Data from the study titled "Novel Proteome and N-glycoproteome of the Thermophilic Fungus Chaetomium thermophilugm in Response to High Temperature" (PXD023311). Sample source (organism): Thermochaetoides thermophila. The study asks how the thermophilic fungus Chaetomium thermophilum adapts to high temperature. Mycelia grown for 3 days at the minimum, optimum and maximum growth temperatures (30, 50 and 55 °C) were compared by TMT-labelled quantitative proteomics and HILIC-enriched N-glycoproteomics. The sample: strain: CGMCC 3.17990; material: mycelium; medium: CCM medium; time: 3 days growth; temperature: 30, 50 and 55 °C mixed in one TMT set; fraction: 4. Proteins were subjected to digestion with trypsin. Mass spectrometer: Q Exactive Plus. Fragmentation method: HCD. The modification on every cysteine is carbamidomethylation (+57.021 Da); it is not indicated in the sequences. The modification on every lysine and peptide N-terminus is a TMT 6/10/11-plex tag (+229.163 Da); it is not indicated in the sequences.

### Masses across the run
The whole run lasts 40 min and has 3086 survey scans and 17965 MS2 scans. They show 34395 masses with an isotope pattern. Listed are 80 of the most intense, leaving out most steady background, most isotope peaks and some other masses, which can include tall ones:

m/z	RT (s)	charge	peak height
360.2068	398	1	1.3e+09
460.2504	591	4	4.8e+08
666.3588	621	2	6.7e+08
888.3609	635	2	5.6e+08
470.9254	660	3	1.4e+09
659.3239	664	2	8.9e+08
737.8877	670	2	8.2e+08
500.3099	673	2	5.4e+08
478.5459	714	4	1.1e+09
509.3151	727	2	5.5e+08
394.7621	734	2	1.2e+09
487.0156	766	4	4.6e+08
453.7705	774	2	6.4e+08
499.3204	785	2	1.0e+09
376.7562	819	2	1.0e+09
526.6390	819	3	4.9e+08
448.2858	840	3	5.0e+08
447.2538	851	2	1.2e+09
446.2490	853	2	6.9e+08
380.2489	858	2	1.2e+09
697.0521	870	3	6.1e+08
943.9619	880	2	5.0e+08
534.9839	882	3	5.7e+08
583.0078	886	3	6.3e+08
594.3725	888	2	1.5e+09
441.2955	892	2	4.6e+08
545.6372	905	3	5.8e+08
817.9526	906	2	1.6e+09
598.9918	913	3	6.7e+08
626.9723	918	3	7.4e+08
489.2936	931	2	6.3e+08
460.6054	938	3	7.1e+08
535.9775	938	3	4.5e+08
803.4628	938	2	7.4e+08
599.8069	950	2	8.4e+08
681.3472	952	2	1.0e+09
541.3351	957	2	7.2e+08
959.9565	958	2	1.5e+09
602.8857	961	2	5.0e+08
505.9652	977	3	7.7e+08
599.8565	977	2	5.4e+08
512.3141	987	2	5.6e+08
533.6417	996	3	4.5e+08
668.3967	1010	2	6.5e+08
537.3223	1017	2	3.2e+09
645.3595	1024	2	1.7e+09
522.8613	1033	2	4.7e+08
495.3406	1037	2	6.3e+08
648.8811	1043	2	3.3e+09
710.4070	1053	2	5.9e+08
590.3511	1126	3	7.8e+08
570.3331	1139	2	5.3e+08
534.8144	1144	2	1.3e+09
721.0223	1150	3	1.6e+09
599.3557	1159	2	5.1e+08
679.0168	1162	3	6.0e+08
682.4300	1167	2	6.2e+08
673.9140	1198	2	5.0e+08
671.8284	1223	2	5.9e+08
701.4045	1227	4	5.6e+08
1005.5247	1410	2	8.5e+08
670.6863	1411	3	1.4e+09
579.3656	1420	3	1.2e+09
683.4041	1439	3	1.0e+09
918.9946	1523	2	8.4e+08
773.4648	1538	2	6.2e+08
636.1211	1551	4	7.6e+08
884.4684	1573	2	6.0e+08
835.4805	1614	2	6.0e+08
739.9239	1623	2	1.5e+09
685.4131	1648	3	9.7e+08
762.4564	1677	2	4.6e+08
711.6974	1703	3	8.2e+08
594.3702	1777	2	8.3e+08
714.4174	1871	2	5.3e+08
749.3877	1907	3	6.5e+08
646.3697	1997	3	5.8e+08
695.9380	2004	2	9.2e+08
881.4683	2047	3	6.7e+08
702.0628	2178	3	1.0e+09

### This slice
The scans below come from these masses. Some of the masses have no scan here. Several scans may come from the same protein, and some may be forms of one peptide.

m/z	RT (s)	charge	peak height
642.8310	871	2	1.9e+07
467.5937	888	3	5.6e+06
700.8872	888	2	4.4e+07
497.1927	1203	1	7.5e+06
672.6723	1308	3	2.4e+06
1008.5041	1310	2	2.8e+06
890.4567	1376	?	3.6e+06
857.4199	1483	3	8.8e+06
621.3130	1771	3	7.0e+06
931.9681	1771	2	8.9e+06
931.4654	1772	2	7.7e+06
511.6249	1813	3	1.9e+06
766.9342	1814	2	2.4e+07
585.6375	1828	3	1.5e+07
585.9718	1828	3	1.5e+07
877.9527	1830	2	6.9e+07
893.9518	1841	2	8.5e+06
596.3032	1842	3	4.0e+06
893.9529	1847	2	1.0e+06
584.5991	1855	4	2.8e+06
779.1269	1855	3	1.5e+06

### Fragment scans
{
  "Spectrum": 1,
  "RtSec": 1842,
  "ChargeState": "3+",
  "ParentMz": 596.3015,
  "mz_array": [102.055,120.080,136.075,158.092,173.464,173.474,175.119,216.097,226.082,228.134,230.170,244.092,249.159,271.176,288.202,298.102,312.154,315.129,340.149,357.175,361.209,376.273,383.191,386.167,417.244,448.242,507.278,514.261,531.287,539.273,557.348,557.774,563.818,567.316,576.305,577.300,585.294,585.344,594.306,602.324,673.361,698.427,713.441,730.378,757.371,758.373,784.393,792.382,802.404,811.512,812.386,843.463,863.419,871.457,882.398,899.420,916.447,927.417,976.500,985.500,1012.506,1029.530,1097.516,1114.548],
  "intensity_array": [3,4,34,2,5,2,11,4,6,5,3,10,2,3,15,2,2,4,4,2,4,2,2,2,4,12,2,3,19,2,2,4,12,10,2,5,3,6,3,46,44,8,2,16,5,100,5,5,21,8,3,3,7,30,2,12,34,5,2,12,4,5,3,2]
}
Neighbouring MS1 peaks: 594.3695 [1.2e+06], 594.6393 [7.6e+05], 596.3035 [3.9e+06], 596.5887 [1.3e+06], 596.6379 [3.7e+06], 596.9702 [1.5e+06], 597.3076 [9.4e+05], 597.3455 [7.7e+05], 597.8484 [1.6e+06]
Identified fragments: 175.119 [y1 +R], 288.202 [y2 +I], 417.244 [y3 +E], 531.287 [y4 +N], 602.324 [y5 +A], 673.361 [y6 +A], 802.404 [y7 +E], 916.447 [y8 +N], 1029.530 [y9 +L], 361.209 [b1 +M], 448.242 [b2 +S], 758.373 [b4 +FY], 871.457 [b5 +L], 985.500 [b6 +N], 1114.548 [b7 +E], 158.092 [y1-NH3], 271.176 [y2-NH3], 514.261 [y4-NH3], 585.294 [y5-NH3], 784.393 [y7-H2O], 899.420 [y8-NH3], 1012.506 [y9-NH3], 577.300 [b3-H2O], 1097.516 [b7-NH3], 567.316 [a3], 730.378 [a4], 843.463 [a5], 216.097 [int(NE-CO)], 226.082 [int(NE-H2O)], 228.134 [int(LN)], 244.092 [int(NE)], 315.129 [int(NEA)], 357.175 [int(LNE)], 386.167 [int(NEAA)], 102.055 [imm E], 120.080 [imm F], 136.075 [imm Y], 230.170 [tag ion]
Sequences that fit: {"MSFYLNEAANEIR": 0.99}
Source protein: Carnitine O-acetyltransferase, mitochondrial (CTHT_0034140, G0S646, Chaetomium thermophilum)

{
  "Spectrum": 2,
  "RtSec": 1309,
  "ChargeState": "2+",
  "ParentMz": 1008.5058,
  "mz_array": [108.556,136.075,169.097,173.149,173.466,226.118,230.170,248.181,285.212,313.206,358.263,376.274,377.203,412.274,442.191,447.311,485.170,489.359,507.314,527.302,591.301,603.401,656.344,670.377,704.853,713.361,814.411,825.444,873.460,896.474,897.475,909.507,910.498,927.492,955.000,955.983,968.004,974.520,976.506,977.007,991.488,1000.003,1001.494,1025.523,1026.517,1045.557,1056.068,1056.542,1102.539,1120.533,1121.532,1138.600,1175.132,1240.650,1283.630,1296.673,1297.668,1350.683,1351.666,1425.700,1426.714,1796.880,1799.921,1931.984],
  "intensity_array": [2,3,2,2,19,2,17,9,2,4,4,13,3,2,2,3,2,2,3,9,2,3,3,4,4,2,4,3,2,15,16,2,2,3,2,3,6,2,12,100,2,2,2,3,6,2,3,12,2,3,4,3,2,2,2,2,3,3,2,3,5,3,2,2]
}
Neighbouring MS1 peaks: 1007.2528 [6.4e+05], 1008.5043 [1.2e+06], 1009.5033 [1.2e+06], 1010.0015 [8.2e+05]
Identified fragments: 376.274 [y1 +K], 507.314 [y2 +M], 670.377 [y3 +Y], 896.474 [y5 +PE], 1025.523 [y6 +E], 1138.600 [y7 +L], 1296.673 [y9 +GT], 1425.700 [y10 +E], 713.361 [y10^2], 377.203 [b1 +M[+15.9949]], 591.301 [b3 +VD], 991.488 [b7], 1120.533 [b8 +E], 358.263 [y1-H2O], 704.853 [y10-NH3^2], 412.274 [b2-CH4SO], 527.302 [b3-CH4SO], 656.344 [b4-CH4SO], 814.411 [b6-CH4SO], 927.492 [b7-CH4SO], 1056.542 [b8-CH4SO], 1102.539 [b8-H2O], 976.506 [p-CH4SO^2], 1000.003 [p-NH3^2], 136.075 [imm Y], 230.170 [tag ion], 897.475 [y5 iso1], 1121.532 [b8 iso1]
Sequences that fit: {"M[+15.9949]VDEGTLEPEYMK": 0.99}
Source protein: Carnitine O-acetyltransferase, mitochondrial (CTHT_0034140, G0S646, Chaetomium thermophilum)

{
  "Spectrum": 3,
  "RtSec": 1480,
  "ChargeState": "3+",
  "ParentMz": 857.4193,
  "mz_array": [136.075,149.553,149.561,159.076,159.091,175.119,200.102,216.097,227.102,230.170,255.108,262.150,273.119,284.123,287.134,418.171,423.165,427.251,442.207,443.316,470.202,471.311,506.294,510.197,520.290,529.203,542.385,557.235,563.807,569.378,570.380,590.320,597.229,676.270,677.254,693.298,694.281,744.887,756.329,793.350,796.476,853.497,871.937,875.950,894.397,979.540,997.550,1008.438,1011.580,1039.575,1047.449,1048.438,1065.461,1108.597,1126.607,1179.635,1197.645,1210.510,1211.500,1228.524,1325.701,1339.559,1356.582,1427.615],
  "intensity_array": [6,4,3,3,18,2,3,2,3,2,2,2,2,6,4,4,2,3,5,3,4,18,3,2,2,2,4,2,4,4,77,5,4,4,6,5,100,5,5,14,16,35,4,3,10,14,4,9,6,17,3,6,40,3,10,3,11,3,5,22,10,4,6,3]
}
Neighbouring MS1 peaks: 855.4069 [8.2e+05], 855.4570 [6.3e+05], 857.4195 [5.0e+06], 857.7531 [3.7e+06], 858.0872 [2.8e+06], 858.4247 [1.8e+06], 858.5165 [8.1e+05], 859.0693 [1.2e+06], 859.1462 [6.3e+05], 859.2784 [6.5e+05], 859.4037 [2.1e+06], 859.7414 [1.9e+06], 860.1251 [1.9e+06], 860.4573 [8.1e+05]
Identified fragments: -
Sequences that fit: unassigned

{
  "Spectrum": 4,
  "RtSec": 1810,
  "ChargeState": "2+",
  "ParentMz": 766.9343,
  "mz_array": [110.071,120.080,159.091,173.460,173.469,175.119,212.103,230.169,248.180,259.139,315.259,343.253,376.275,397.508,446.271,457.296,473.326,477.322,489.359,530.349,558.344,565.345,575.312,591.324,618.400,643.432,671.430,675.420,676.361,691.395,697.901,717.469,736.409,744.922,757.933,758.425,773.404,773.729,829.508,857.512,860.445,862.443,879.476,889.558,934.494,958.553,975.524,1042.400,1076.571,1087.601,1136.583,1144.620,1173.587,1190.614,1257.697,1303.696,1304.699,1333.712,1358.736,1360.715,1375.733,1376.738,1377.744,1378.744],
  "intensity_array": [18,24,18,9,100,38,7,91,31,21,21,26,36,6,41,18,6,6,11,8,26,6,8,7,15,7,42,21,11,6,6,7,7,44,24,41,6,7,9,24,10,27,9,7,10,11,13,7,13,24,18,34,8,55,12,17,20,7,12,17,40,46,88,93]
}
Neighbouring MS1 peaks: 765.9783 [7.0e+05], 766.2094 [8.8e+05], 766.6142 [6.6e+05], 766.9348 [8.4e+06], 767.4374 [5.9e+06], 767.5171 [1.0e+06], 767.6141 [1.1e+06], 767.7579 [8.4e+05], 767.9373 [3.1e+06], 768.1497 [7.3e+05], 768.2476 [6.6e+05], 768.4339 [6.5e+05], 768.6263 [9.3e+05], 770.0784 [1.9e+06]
Identified fragments: 175.119 [y1 +R], 446.271 [y4 +GLT], 575.312 [y5 +E], 676.361 [y6 +T], 862.443 [y7 +W], 975.524 [y8 +L], 1076.571 [y9 +T], 1190.614 [y10 +N], 343.253 [b1 +L], 457.296 [b2 +N], 558.344 [b3 +T], 671.430 [b4 +L], 857.512 [b5 +W], 958.553 [b6 +T], 1087.601 [b7 +E], 1144.620 [b8 +G], 1257.697 [b9 +L], 259.139 [y2-NH3], 1173.587 [y10-NH3], 315.259 [a1], 530.349 [a3], 643.432 [a4], 829.508 [a5], 757.933 [p-H2O^2], 758.425 [p-NH3^2], 159.091 [imm W], 230.169 [tag ion]
Sequences that fit: {"LNTLWTEGLTR": 0.99}
Source protein: GST N-terminal domain-containing protein (CTHT_0061770, G0SFE6, Chaetomium thermophilum)

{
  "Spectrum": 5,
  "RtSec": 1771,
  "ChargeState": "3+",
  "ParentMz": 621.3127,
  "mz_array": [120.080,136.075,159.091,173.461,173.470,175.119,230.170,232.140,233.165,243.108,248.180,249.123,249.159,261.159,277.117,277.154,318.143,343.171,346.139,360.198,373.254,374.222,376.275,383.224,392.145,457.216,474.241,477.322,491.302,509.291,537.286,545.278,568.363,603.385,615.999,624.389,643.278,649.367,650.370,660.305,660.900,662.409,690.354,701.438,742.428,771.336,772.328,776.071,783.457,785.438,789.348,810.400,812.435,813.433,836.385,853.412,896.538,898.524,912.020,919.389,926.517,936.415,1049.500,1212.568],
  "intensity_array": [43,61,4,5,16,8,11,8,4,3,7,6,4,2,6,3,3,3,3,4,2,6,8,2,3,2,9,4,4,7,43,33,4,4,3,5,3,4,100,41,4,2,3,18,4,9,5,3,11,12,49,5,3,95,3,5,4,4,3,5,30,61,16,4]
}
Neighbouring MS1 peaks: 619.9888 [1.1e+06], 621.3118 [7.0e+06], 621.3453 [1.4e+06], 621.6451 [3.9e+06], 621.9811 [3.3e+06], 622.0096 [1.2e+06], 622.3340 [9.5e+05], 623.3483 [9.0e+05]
Identified fragments: 175.119 [y1 +R], 232.140 [y2 +G], 360.198 [y3 +Q], 474.241 [y4 +N], 545.278 [y5 +A], 660.305 [y6 +D], 789.348 [y7 +E], 936.415 [y8 +F], 1049.500 [y9 +L], 1212.568 [y10 +Y], 374.222 [b2 +GS], 537.286 [b3 +Y], 650.370 [b4 +I], 813.433 [b5 +Y], 926.517 [b6 +L], 343.171 [y3-NH3], 457.216 [y4-NH3], 643.278 [y6-NH3], 771.336 [y7-H2O], 772.328 [y7-NH3], 919.389 [y8-NH3], 509.291 [a3], 785.438 [a5], 898.524 [a6], 233.165 [int(LF-CO)], 243.108 [int(NQ)], 249.123 [int(FE-CO)], 249.159 [int(YI-CO)], 261.159 [int(LF)], 277.117 [int(FE)], 277.154 [int(YI)], 392.145 [int(FED)], 120.080 [imm F], 136.075 [imm Y], 230.170 [tag ion]
Sequences that fit: {"GSYIYLFEDANQGR": 0.99}
Source protein: RNA recognition motif-containing protein (CTHT_0055180, G0SBX9, Chaetomium thermophilum)

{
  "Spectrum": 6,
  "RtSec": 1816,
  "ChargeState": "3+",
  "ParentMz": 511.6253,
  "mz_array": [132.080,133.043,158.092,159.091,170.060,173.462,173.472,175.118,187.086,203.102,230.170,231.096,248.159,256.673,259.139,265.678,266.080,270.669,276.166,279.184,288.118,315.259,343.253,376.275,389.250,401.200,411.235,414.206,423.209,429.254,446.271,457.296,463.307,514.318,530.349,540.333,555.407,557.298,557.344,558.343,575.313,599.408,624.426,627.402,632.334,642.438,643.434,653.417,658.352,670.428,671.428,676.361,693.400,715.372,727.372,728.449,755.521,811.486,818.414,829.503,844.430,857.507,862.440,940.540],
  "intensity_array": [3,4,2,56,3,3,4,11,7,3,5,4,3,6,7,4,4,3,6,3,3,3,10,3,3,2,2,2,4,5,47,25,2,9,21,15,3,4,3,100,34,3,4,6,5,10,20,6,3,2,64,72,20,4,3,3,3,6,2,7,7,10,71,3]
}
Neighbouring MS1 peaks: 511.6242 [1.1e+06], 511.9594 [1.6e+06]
The same neutral mass as scan 4, in a different charge state and at about the same time. Shared peaks include scan 4's b3, b4, b5, y1, y4, y5, y6 and y7.
Identified fragments: 175.118 [y1 +R], 276.166 [y2 +T], 389.250 [y3 +L], 446.271 [y4 +G], 575.313 [y5 +E], 676.361 [y6 +T], 862.440 [y7 +W], 343.253 [b1 +L], 457.296 [b2 +N], 558.343 [b3 +T], 671.428 [b4 +L], 857.507 [b5 +W], 158.092 [y1-NH3], 259.139 [y2-NH3], 557.298 [y5-H2O], 658.352 [y6-H2O], 844.430 [y7-H2O], 423.209 [y7-NH3^2], 540.333 [b3-H2O], 653.417 [b4-H2O], 940.540 [b6-H2O], 315.259 [a1], 530.349 [a3], 643.434 [a4], 203.102 [int(TE-CO)], 231.096 [int(TE)], 288.118 [int(TEG)], 401.200 [int(TEGL)], 159.091 [imm W], 230.170 [tag ion]
Sequences that fit: {"LNTLWTEGLTR": 0.99}
Source protein: GST N-terminal domain-containing protein (CTHT_0061770, G0SFE6, Chaetomium thermophilum)

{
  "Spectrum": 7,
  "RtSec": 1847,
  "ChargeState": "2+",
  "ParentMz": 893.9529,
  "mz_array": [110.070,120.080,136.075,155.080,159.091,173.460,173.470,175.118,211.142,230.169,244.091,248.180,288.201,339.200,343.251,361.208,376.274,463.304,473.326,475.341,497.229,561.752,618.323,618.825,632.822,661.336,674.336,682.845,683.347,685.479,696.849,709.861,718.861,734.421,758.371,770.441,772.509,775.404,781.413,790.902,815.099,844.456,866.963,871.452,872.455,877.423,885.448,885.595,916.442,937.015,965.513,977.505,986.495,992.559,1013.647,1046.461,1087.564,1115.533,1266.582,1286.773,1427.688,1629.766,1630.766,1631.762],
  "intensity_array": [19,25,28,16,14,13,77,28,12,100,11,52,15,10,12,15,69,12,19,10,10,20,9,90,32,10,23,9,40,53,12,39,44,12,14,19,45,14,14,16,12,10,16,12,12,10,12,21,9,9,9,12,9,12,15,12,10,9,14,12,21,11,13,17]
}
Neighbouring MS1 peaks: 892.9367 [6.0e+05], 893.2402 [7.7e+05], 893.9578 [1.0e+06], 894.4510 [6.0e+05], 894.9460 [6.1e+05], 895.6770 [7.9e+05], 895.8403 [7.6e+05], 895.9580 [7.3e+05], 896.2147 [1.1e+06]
The same neutral mass as scan 1, in a different charge state and at about the same time. Recurring here: scan 1's b1, b4, b5, y1, y2 and y8.
Identified fragments: 175.118 [y1 +R], 288.201 [y2 +I], 916.442 [y8], 361.208 [b1 +M], 758.371 [b4 +SFY], 871.452 [b5 +L], 120.080 [imm F], 136.075 [imm Y], 230.169 [tag ion], 872.455 [b5 iso1]
Sequences that fit: {"MSFYLNEAANEIR": 0.90}
Source protein: Carnitine O-acetyltransferase, mitochondrial (CTHT_0034140, G0S646, Chaetomium thermophilum)

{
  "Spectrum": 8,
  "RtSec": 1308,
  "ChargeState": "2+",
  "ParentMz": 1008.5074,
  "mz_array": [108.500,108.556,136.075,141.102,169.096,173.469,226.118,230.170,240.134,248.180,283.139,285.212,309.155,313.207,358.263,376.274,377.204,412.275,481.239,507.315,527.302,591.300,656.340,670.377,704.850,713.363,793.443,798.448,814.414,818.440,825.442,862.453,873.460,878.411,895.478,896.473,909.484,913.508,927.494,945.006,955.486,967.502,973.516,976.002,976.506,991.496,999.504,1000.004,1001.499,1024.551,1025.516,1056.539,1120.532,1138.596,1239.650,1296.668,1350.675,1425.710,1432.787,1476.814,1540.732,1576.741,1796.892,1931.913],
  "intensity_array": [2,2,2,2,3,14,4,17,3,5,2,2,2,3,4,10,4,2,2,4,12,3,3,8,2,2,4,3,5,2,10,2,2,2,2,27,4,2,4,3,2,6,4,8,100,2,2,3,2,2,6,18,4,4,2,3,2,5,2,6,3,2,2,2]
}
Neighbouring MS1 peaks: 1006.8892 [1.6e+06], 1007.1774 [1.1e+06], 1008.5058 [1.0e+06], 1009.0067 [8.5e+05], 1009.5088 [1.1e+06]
Same precursor as scan 2 and at about the same time. Recurring here: that scan's y2, y3, y5, y6, y7, y9, y10 and y10^2.
Identified fragments: 376.274 [y1 +K], 507.315 [y2 +M], 670.377 [y3 +Y], 896.473 [y5 +PE], 1025.516 [y6 +E], 1138.596 [y7 +L], 1239.650 [y8 +T], 1296.668 [y9 +G], 1425.710 [y10 +E], 713.363 [y10^2], 1540.732 [y11 +D], 377.204 [b1 +M[+15.9949]], 591.300 [b3 +VD], 878.411 [b6 +EGT], 991.496 [b7 +L], 1120.532 [b8 +E], 358.263 [y1-H2O], 704.850 [y10-NH3^2], 412.275 [b2-CH4SO], 527.302 [b3-CH4SO], 656.340 [b4-CH4SO], 814.414 [b6-CH4SO], 927.494 [b7-CH4SO], 1056.539 [b8-CH4SO], 1576.741 [b12-CH4SO], 976.506 [p-CH4SO^2], 999.504 [p-H2O^2], 136.075 [imm Y], 230.170 [tag ion], 1000.004 [p-H2O^2 iso1]
Sequences that fit: {"M[+15.9949]VDEGTLEPEYMK": 0.99}
Source protein: Carnitine O-acetyltransferase, mitochondrial (CTHT_0034140, G0S646, Chaetomium thermophilum)

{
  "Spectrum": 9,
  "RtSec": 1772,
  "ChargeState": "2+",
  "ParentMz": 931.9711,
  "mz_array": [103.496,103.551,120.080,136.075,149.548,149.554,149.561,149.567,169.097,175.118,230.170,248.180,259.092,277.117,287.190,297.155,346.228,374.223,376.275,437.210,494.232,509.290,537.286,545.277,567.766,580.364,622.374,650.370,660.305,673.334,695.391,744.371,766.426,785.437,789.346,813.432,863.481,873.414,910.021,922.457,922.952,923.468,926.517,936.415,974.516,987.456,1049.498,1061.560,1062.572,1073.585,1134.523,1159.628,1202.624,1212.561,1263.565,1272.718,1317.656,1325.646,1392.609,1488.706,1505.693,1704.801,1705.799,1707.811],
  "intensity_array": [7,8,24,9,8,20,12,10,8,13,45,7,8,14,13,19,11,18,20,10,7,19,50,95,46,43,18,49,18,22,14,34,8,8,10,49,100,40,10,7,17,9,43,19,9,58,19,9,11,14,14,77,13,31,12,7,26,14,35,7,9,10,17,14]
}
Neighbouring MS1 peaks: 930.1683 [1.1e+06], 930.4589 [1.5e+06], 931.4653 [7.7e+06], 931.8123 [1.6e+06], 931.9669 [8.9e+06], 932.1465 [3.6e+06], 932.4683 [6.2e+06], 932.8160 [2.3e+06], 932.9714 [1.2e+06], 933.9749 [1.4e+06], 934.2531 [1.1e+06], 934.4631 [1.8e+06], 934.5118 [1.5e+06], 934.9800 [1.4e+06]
Identified fragments: 175.118 [y1 +R], 545.277 [y5], 660.305 [y6 +D], 789.346 [y7 +E], 936.415 [y8 +F], 1049.498 [y9 +L], 1212.561 [y10 +Y], 1325.646 [y11 +I], 1488.706 [y12 +Y], 287.190 [b1 +G], 374.223 [b2 +S], 537.286 [b3 +Y], 650.370 [b4 +I], 813.432 [b5 +Y], 926.517 [b6 +L], 1073.585 [b7 +F], 1202.624 [b8 +E], 1317.656 [b9 +D], 346.228 [a2], 509.290 [a3], 622.374 [a4], 785.437 [a5], 922.457 [p-H2O^2], 922.952 [p-NH3^2], 277.117 [int(FE)], 120.080 [imm F], 136.075 [imm Y], 230.170 [tag ion]
Sequences that fit: {"GSYIYLFEDANQGR via the M+1 peak": 0.99}
Source protein: RNA recognition motif-containing protein (CTHT_0055180, G0SBX9, Chaetomium thermophilum)

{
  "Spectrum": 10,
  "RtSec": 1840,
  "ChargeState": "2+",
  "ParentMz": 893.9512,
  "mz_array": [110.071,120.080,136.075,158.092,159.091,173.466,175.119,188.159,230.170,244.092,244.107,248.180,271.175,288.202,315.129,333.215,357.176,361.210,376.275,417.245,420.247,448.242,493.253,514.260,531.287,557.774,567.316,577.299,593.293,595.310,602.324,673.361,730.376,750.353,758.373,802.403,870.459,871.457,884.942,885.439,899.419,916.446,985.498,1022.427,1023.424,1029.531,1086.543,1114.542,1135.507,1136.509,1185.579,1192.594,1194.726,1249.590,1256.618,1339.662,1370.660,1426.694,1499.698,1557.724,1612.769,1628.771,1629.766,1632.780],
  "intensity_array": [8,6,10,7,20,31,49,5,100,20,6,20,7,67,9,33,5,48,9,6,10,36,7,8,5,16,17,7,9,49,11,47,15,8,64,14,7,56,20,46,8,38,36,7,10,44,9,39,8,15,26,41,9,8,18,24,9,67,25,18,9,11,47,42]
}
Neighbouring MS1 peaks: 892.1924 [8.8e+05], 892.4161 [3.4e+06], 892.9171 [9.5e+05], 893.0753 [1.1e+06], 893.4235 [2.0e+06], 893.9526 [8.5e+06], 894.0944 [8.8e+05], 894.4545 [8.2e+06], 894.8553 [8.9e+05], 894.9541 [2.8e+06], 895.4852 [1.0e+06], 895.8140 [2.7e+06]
Same precursor as scan 7 and at about the same time. Recurring here: that scan's b1, b4, b5, y1, y2 and y8.
Identified fragments: 175.119 [y1 +R], 288.202 [y2 +I], 417.245 [y3 +E], 531.287 [y4 +N], 602.324 [y5 +A], 673.361 [y6 +A], 802.403 [y7 +E], 916.446 [y8 +N], 1029.531 [y9 +L], 1192.594 [y10 +Y], 1339.662 [y11 +F], 1426.694 [y12 +S], 361.210 [b1 +M], 448.242 [b2 +S], 595.310 [b3 +F], 758.373 [b4 +Y], 871.457 [b5 +L], 985.498 [b6 +N], 1114.542 [b7 +E], 1185.579 [b8 +A], 1256.618 [b9 +A], 1370.660 [b10 +N], 1499.698 [b11 +E], 158.092 [y1-NH3], 271.175 [y2-NH3], 514.260 [y4-NH3], 899.419 [y8-NH3], 577.299 [b3-H2O], 333.215 [a1], 420.247 [a2], 567.316 [a3], 730.376 [a4], 1086.543 [a7], 884.942 [p-H2O^2], 885.439 [p-NH3^2], 244.092 [int(NE)], 315.129 [int(NEA)], 357.176 [int(LNE)], 120.080 [imm F], 136.075 [imm Y], 230.170 [tag ion]
Sequences that fit: {"MSFYLNEAANEIR": 0.99}
Source protein: Carnitine O-acetyltransferase, mitochondrial (CTHT_0034140, G0S646, Chaetomium thermophilum)

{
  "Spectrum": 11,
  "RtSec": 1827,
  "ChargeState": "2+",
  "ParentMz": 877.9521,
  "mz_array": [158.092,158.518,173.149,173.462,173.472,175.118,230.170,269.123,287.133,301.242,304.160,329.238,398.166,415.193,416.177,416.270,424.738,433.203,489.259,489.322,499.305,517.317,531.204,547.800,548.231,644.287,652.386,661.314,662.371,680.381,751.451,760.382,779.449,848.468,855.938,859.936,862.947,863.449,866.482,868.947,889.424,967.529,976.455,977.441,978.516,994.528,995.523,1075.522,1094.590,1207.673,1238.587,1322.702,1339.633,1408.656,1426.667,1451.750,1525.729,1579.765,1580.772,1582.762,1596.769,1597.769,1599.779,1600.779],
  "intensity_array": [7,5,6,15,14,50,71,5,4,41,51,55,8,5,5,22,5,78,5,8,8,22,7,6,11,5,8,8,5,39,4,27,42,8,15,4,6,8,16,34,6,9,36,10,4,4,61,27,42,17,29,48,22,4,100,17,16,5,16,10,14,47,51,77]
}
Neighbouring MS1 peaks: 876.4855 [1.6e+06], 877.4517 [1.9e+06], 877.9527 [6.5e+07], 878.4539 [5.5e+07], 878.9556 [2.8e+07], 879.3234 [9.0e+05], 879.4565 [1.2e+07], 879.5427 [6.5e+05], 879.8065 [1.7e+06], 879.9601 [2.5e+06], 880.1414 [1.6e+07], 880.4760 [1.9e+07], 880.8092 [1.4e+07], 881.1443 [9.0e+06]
Identified fragments: 175.118 [y1 +R], 304.160 [y2 +E], 433.203 [y3 +E], 548.231 [y4 +D], 661.314 [y5 +L], 760.382 [y6 +V], 889.424 [y7 +E], 976.455 [y8 +S], 1075.522 [y9 +V], 1238.587 [y10 +Y], 1339.633 [y11 +T], 1426.667 [y12 +S], 329.238 [b1 +V], 416.270 [b2 +S], 517.317 [b3 +T], 680.381 [b4 +Y], 779.449 [b5 +V], 866.482 [b6 +S], 995.523 [b7 +E], 1094.590 [b8 +V], 1207.673 [b9 +L], 1322.702 [b10 +D], 1451.750 [b11 +E], 1580.772 [b12 +E], 158.092 [y1-NH3], 287.133 [y2-NH3], 415.193 [y3-H2O], 416.177 [y3-NH3], 531.204 [y4-NH3], 644.287 [y5-NH3], 1408.656 [y12-H2O], 499.305 [b3-H2O], 662.371 [b4-H2O], 848.468 [b6-H2O], 301.242 [a1], 489.322 [a3], 652.386 [a4], 751.451 [a5], 967.529 [a7], 868.947 [p-H2O^2], 230.170 [tag ion]
Sequences that fit: {"VSTYVSEVLDEER": 0.99}
Source protein: Eukaryotic translation initiation factor 3 subunit F (CTHT_0051990, G0SDJ3, Chaetomium thermophilum)

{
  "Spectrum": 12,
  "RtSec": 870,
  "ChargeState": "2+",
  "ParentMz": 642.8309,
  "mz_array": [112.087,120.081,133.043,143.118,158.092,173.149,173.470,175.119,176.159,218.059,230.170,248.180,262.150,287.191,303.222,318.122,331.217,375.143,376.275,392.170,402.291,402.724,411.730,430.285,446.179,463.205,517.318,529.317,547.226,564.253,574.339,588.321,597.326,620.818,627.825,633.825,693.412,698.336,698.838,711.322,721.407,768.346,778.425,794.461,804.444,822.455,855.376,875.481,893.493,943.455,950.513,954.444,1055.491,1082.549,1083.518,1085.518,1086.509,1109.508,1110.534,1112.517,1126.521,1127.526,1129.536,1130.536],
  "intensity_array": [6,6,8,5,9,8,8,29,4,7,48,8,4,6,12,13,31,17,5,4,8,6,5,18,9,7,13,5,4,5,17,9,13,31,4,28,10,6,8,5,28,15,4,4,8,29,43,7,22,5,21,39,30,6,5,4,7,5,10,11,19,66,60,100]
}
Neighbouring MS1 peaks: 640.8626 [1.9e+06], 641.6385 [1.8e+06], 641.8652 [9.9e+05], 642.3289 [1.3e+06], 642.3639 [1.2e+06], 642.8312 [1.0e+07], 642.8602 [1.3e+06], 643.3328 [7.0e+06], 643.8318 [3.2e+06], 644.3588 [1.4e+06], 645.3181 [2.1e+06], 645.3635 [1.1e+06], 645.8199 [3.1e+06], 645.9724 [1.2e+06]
Identified fragments: 175.119 [y1 +R], 392.170 [y3 +GC], 463.205 [y4 +A], 564.253 [y5 +T], 711.322 [y6 +F], 768.346 [y7 +G], 855.376 [y8 +S], 954.444 [y9 +V], 331.217 [b1 +T], 430.285 [b2 +V], 517.318 [b3 +S], 574.339 [b4 +G], 721.407 [b5 +F], 822.455 [b6 +T], 893.493 [b7 +A], 950.513 [b8 +G], 1110.534 [b9 +C], 158.092 [y1-NH3], 318.122 [y2-NH3], 375.143 [y3-NH3], 446.179 [y4-NH3], 547.226 [y5-NH3], 804.444 [b6-H2O], 875.481 [b7-H2O], 303.222 [a1], 402.291 [a2], 693.412 [a5], 794.461 [a6], 1082.549 [a9], 633.825 [p-H2O^2], 218.059 [int(GC)], 112.087 [imm R-NH3], 120.081 [imm F], 133.043 [imm C(cam)], 230.170 [tag ion]
Sequences that fit: {"TVSGFTAGCR": 0.99}
Source protein: Autophagy-related protein 9 (CTHT_0048320, G0SAZ3, Chaetomium thermophilum)

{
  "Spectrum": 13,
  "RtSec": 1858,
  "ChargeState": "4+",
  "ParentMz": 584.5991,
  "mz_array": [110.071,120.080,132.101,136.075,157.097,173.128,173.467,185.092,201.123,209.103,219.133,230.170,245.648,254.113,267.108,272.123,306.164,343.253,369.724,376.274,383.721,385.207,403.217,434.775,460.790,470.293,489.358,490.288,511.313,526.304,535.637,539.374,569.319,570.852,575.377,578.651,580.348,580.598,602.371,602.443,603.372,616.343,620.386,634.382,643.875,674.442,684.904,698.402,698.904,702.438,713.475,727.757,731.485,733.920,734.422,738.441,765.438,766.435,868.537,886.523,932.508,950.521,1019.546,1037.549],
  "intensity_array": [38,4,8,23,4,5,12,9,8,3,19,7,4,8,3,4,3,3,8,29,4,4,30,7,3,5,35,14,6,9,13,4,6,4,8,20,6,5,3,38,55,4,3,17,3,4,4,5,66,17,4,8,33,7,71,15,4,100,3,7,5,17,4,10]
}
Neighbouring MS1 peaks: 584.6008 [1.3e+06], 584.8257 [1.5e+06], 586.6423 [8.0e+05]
Identified fragments: 376.274 [y1 +K], 489.358 [y2 +L], 602.443 [y3 +L], 731.485 [y4 +E], 868.537 [y5 +H], 434.775 [y5^2], 470.293 [y6^2 +A], 460.790 [b3^2 +KWF], 511.313 [b4^2 +T], 634.382 [b6^2 +FV], 698.904 [b7^2 +E], 734.422 [b8^2 +A], 535.637 [b9^3 +H], 578.651 [b10^3 +E], 616.343 [b11^3 +L], 713.475 [y4-H2O], 526.304 [y7-NH3^2], 209.103 [int(AH)], 267.108 [int(HE)], 110.071 [imm H], 120.080 [imm F], 230.170 [tag ion]
Sequences that fit: {"KWFTFVEAHELLK": 0.99}
Source protein: Diadenosine and diphosphoinositol polyphosphate phosphohydrolase-like protein (CTHT_0005720, G0RY78, Chaetomium thermophilum)
Probably co-isolated: IM[+15.9949]LYPSSI [z=2] - 132.101 [y1], 219.133 [y2], 306.164 [y3], 403.217 [y4], 490.288 [b2], 603.372 [b3], 766.435 [b4], 950.521 [b6], 1037.549 [b7]

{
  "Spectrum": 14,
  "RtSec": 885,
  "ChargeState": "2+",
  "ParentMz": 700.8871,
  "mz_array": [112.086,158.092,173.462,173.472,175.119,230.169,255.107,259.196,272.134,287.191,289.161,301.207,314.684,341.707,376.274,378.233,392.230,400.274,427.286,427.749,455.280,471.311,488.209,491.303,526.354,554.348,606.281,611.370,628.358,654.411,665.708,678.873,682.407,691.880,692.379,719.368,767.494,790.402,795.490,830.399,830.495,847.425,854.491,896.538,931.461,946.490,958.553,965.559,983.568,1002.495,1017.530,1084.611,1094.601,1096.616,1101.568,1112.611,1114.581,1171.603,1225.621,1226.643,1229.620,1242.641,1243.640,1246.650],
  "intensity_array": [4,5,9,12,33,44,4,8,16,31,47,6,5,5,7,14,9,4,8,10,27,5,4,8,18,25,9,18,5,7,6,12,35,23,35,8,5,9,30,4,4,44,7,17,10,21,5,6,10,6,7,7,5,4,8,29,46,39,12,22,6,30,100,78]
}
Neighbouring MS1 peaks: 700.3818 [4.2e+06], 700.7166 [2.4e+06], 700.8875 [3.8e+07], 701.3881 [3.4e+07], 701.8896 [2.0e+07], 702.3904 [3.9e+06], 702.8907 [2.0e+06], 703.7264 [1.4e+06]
Identified fragments: 175.119 [y1 +R], 289.161 [y2 +N], 606.281 [y5 +TSE], 719.368 [y6 +L], 790.402 [y7 +A], 847.425 [y8 +G], 946.490 [y9 +V], 1017.530 [y10 +A], 1114.581 [y11 +P], 287.191 [b1 +G], 455.280 [b3 +PA], 554.348 [b4 +V], 611.370 [b5 +G], 682.407 [b6 +A], 795.490 [b7 +L], 896.538 [b8 +T], 983.568 [b9 +S], 1112.611 [b10 +E], 158.092 [y1-NH3], 272.134 [y2-NH3], 488.209 [y4-NH3], 830.399 [y8-NH3], 965.559 [b9-H2O], 1094.601 [b10-H2O], 259.196 [a1], 427.286 [a3], 526.354 [a4], 654.411 [a6], 767.494 [a7], 1084.611 [a10], 691.880 [p-H2O^2], 692.379 [p-NH3^2], 112.086 [imm R-NH3], 230.169 [tag ion]
Sequences that fit: {"GPAVGALTSENR": 0.99}
Source protein: Carnitine O-acetyltransferase, mitochondrial (CTHT_0034140, G0S646, Chaetomium thermophilum)
Probably co-isolated: AVAPYVQPGDR [z=2] - 400.274 [b2], 471.311 [b3], 830.495 [b6], 931.461 [y8], 958.553 [b7], 1002.495 [y9], 1101.568 [y10]

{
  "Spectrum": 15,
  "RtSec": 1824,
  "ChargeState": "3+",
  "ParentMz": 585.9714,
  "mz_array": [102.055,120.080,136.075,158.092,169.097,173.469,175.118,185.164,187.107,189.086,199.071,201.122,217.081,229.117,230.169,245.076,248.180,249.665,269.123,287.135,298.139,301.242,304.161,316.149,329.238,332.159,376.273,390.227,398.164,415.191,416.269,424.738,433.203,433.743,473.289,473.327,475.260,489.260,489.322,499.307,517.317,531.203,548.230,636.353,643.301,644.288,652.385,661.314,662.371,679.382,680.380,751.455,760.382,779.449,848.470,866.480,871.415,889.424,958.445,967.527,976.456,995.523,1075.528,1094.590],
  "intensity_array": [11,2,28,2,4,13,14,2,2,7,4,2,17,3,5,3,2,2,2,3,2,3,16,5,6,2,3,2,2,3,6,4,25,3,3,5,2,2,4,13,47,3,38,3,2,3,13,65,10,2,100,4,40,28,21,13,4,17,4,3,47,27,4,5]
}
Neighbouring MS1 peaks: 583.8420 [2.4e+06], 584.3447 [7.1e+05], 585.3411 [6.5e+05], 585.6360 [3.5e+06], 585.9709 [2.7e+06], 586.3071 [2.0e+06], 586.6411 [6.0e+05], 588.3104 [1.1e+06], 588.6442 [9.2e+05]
Identified fragments: 175.118 [y1 +R], 304.161 [y2 +E], 433.203 [y3 +E], 548.230 [y4 +D], 661.314 [y5 +L], 760.382 [y6 +V], 889.424 [y7 +E], 976.456 [y8 +S], 1075.528 [y9 +V], 329.238 [b1 +V], 416.269 [b2 +S], 517.317 [b3 +T], 680.380 [b4 +Y], 779.449 [b5 +V], 866.480 [b6 +S], 995.523 [b7 +E], 1094.590 [b8 +V], 158.092 [y1-NH3], 287.135 [y2-NH3], 415.191 [y3-H2O], 531.203 [y4-NH3], 643.301 [y5-H2O], 644.288 [y5-NH3], 871.415 [y7-H2O], 958.445 [y8-H2O], 499.307 [b3-H2O], 662.371 [b4-H2O], 848.470 [b6-H2O], 301.242 [a1], 489.322 [a3], 652.385 [a4], 751.455 [a5], 967.527 [a7], 169.097 [int(VS-H2O)], 187.107 [int(VS)], 189.086 [int(ST)], 199.071 [int(SE-H2O)], 201.122 [int(EV-CO)], 217.081 [int(SE)], 229.117 [int(EV)], 245.076 [int(DE)], 298.139 [int(VSE-H2O)], 316.149 [int(VSE)], 102.055 [imm E], 136.075 [imm Y], 230.169 [tag ion]
Sequences that fit: {"VSTYVSEVLDEER via the M+1 peak": 0.99}
Source protein: Eukaryotic translation initiation factor 3 subunit F (CTHT_0051990, G0SDJ3, Chaetomium thermophilum)

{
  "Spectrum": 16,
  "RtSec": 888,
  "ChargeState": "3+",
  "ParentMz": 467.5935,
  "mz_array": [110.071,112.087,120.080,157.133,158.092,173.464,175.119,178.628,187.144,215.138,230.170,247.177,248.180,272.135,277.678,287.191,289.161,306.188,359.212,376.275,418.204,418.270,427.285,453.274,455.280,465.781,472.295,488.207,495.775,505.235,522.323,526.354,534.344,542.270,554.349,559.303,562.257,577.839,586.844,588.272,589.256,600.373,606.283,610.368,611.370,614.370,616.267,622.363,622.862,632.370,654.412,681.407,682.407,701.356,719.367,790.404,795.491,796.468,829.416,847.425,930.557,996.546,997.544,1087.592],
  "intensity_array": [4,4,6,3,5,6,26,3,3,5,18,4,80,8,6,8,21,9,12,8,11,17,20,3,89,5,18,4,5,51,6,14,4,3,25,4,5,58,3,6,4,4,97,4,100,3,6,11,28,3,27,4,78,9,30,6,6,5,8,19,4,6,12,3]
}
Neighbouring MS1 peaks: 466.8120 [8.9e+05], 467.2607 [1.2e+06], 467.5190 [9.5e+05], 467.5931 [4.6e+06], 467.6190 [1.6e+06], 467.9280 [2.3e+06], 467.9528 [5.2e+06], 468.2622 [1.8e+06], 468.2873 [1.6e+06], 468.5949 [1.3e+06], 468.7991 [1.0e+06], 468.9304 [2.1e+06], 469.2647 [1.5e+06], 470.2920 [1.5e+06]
The same neutral mass as scan 14, in a different charge state and at about the same time. The peaks in common include scan 14's b6, b7, y1, y2, y5, y6, y7 and y8.
Identified fragments: 175.119 [y1 +R], 289.161 [y2 +N], 418.204 [y3 +E], 505.235 [y4 +S], 606.283 [y5 +T], 719.367 [y6 +L], 790.404 [y7 +A], 847.425 [y8 +G], 287.191 [b1 +G], 455.280 [b3 +PA], 554.349 [b4 +V], 611.370 [b5 +G], 682.407 [b6 +A], 795.491 [b7 +L], 158.092 [y1-NH3], 272.135 [y2-NH3], 488.207 [y4-NH3], 588.272 [y5-H2O], 589.256 [y5-NH3], 701.356 [y6-H2O], 829.416 [y8-H2O], 427.285 [a3], 526.354 [a4], 654.412 [a6], 187.144 [int(LT-CO)], 215.138 [int(LT)], 112.087 [imm R-NH3], 230.170 [tag ion]
Sequences that fit: {"GPAVGALTSENR": 0.99}
Source protein: Carnitine O-acetyltransferase, mitochondrial (CTHT_0034140, G0S646, Chaetomium thermophilum)

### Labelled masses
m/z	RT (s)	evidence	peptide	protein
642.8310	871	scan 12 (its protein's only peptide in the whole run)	TVSGFTAGCR	Autophagy-related protein 9 (G0SAZ3) (rests on one peptide)
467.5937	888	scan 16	GPAVGALTSENR	Carnitine O-acetyltransferase, mitochondrial (G0S646)
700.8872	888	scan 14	GPAVGALTSENR	Carnitine O-acetyltransferase, mitochondrial (G0S646)
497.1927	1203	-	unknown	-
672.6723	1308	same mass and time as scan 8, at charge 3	M[+15.9949]VDEGTLEPEYMK	Carnitine O-acetyltransferase, mitochondrial (G0S646)
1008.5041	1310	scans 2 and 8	M[+15.9949]VDEGTLEPEYMK	Carnitine O-acetyltransferase, mitochondrial (G0S646)
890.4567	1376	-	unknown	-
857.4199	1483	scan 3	unknown	-
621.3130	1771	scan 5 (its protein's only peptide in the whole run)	GSYIYLFEDANQGR	RNA recognition motif-containing protein (G0SBX9) (rests on one peptide)
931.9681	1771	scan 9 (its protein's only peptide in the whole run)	GSYIYLFEDANQGR via the M+1 peak	RNA recognition motif-containing protein (G0SBX9) (rests on one peptide)
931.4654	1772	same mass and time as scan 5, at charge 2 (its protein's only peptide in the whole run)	GSYIYLFEDANQGR	RNA recognition motif-containing protein (G0SBX9) (rests on one peptide)
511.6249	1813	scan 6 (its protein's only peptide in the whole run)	LNTLWTEGLTR	GST N-terminal domain-containing protein (G0SFE6) (rests on one peptide)
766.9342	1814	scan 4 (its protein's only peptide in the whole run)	LNTLWTEGLTR	GST N-terminal domain-containing protein (G0SFE6) (rests on one peptide)
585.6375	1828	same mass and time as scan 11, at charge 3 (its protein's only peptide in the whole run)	VSTYVSEVLDEER	Eukaryotic translation initiation factor 3 subunit F (G0SDJ3) (rests on one peptide)
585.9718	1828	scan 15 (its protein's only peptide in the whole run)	VSTYVSEVLDEER via the M+1 peak	Eukaryotic translation initiation factor 3 subunit F (G0SDJ3) (rests on one peptide)
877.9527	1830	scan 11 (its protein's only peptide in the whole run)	VSTYVSEVLDEER	Eukaryotic translation initiation factor 3 subunit F (G0SDJ3) (rests on one peptide)
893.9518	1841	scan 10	MSFYLNEAANEIR	Carnitine O-acetyltransferase, mitochondrial (G0S646)
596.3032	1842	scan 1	MSFYLNEAANEIR	Carnitine O-acetyltransferase, mitochondrial (G0S646)
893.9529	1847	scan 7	MSFYLNEAANEIR	Carnitine O-acetyltransferase, mitochondrial (G0S646)
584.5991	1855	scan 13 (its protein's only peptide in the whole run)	KWFTFVEAHELLK	Diadenosine and diphosphoinositol polyphosphate phosphohydrolase-like protein (G0RY78) (rests on one peptide)
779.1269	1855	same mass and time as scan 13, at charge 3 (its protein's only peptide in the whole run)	KWFTFVEAHELLK	Diadenosine and diphosphoinositol polyphosphate phosphohydrolase-like protein (G0RY78) (rests on one peptide)

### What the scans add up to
- Scans 1, 2, 7, 8, 10, 14 and 16: 3 peptides of Carnitine O-acetyltransferase, mitochondrial (CTHT_0034140, G0S646, Chaetomium thermophilum). These scans cover residues 149-161, 238-249 and 585-597 of its 611 residues.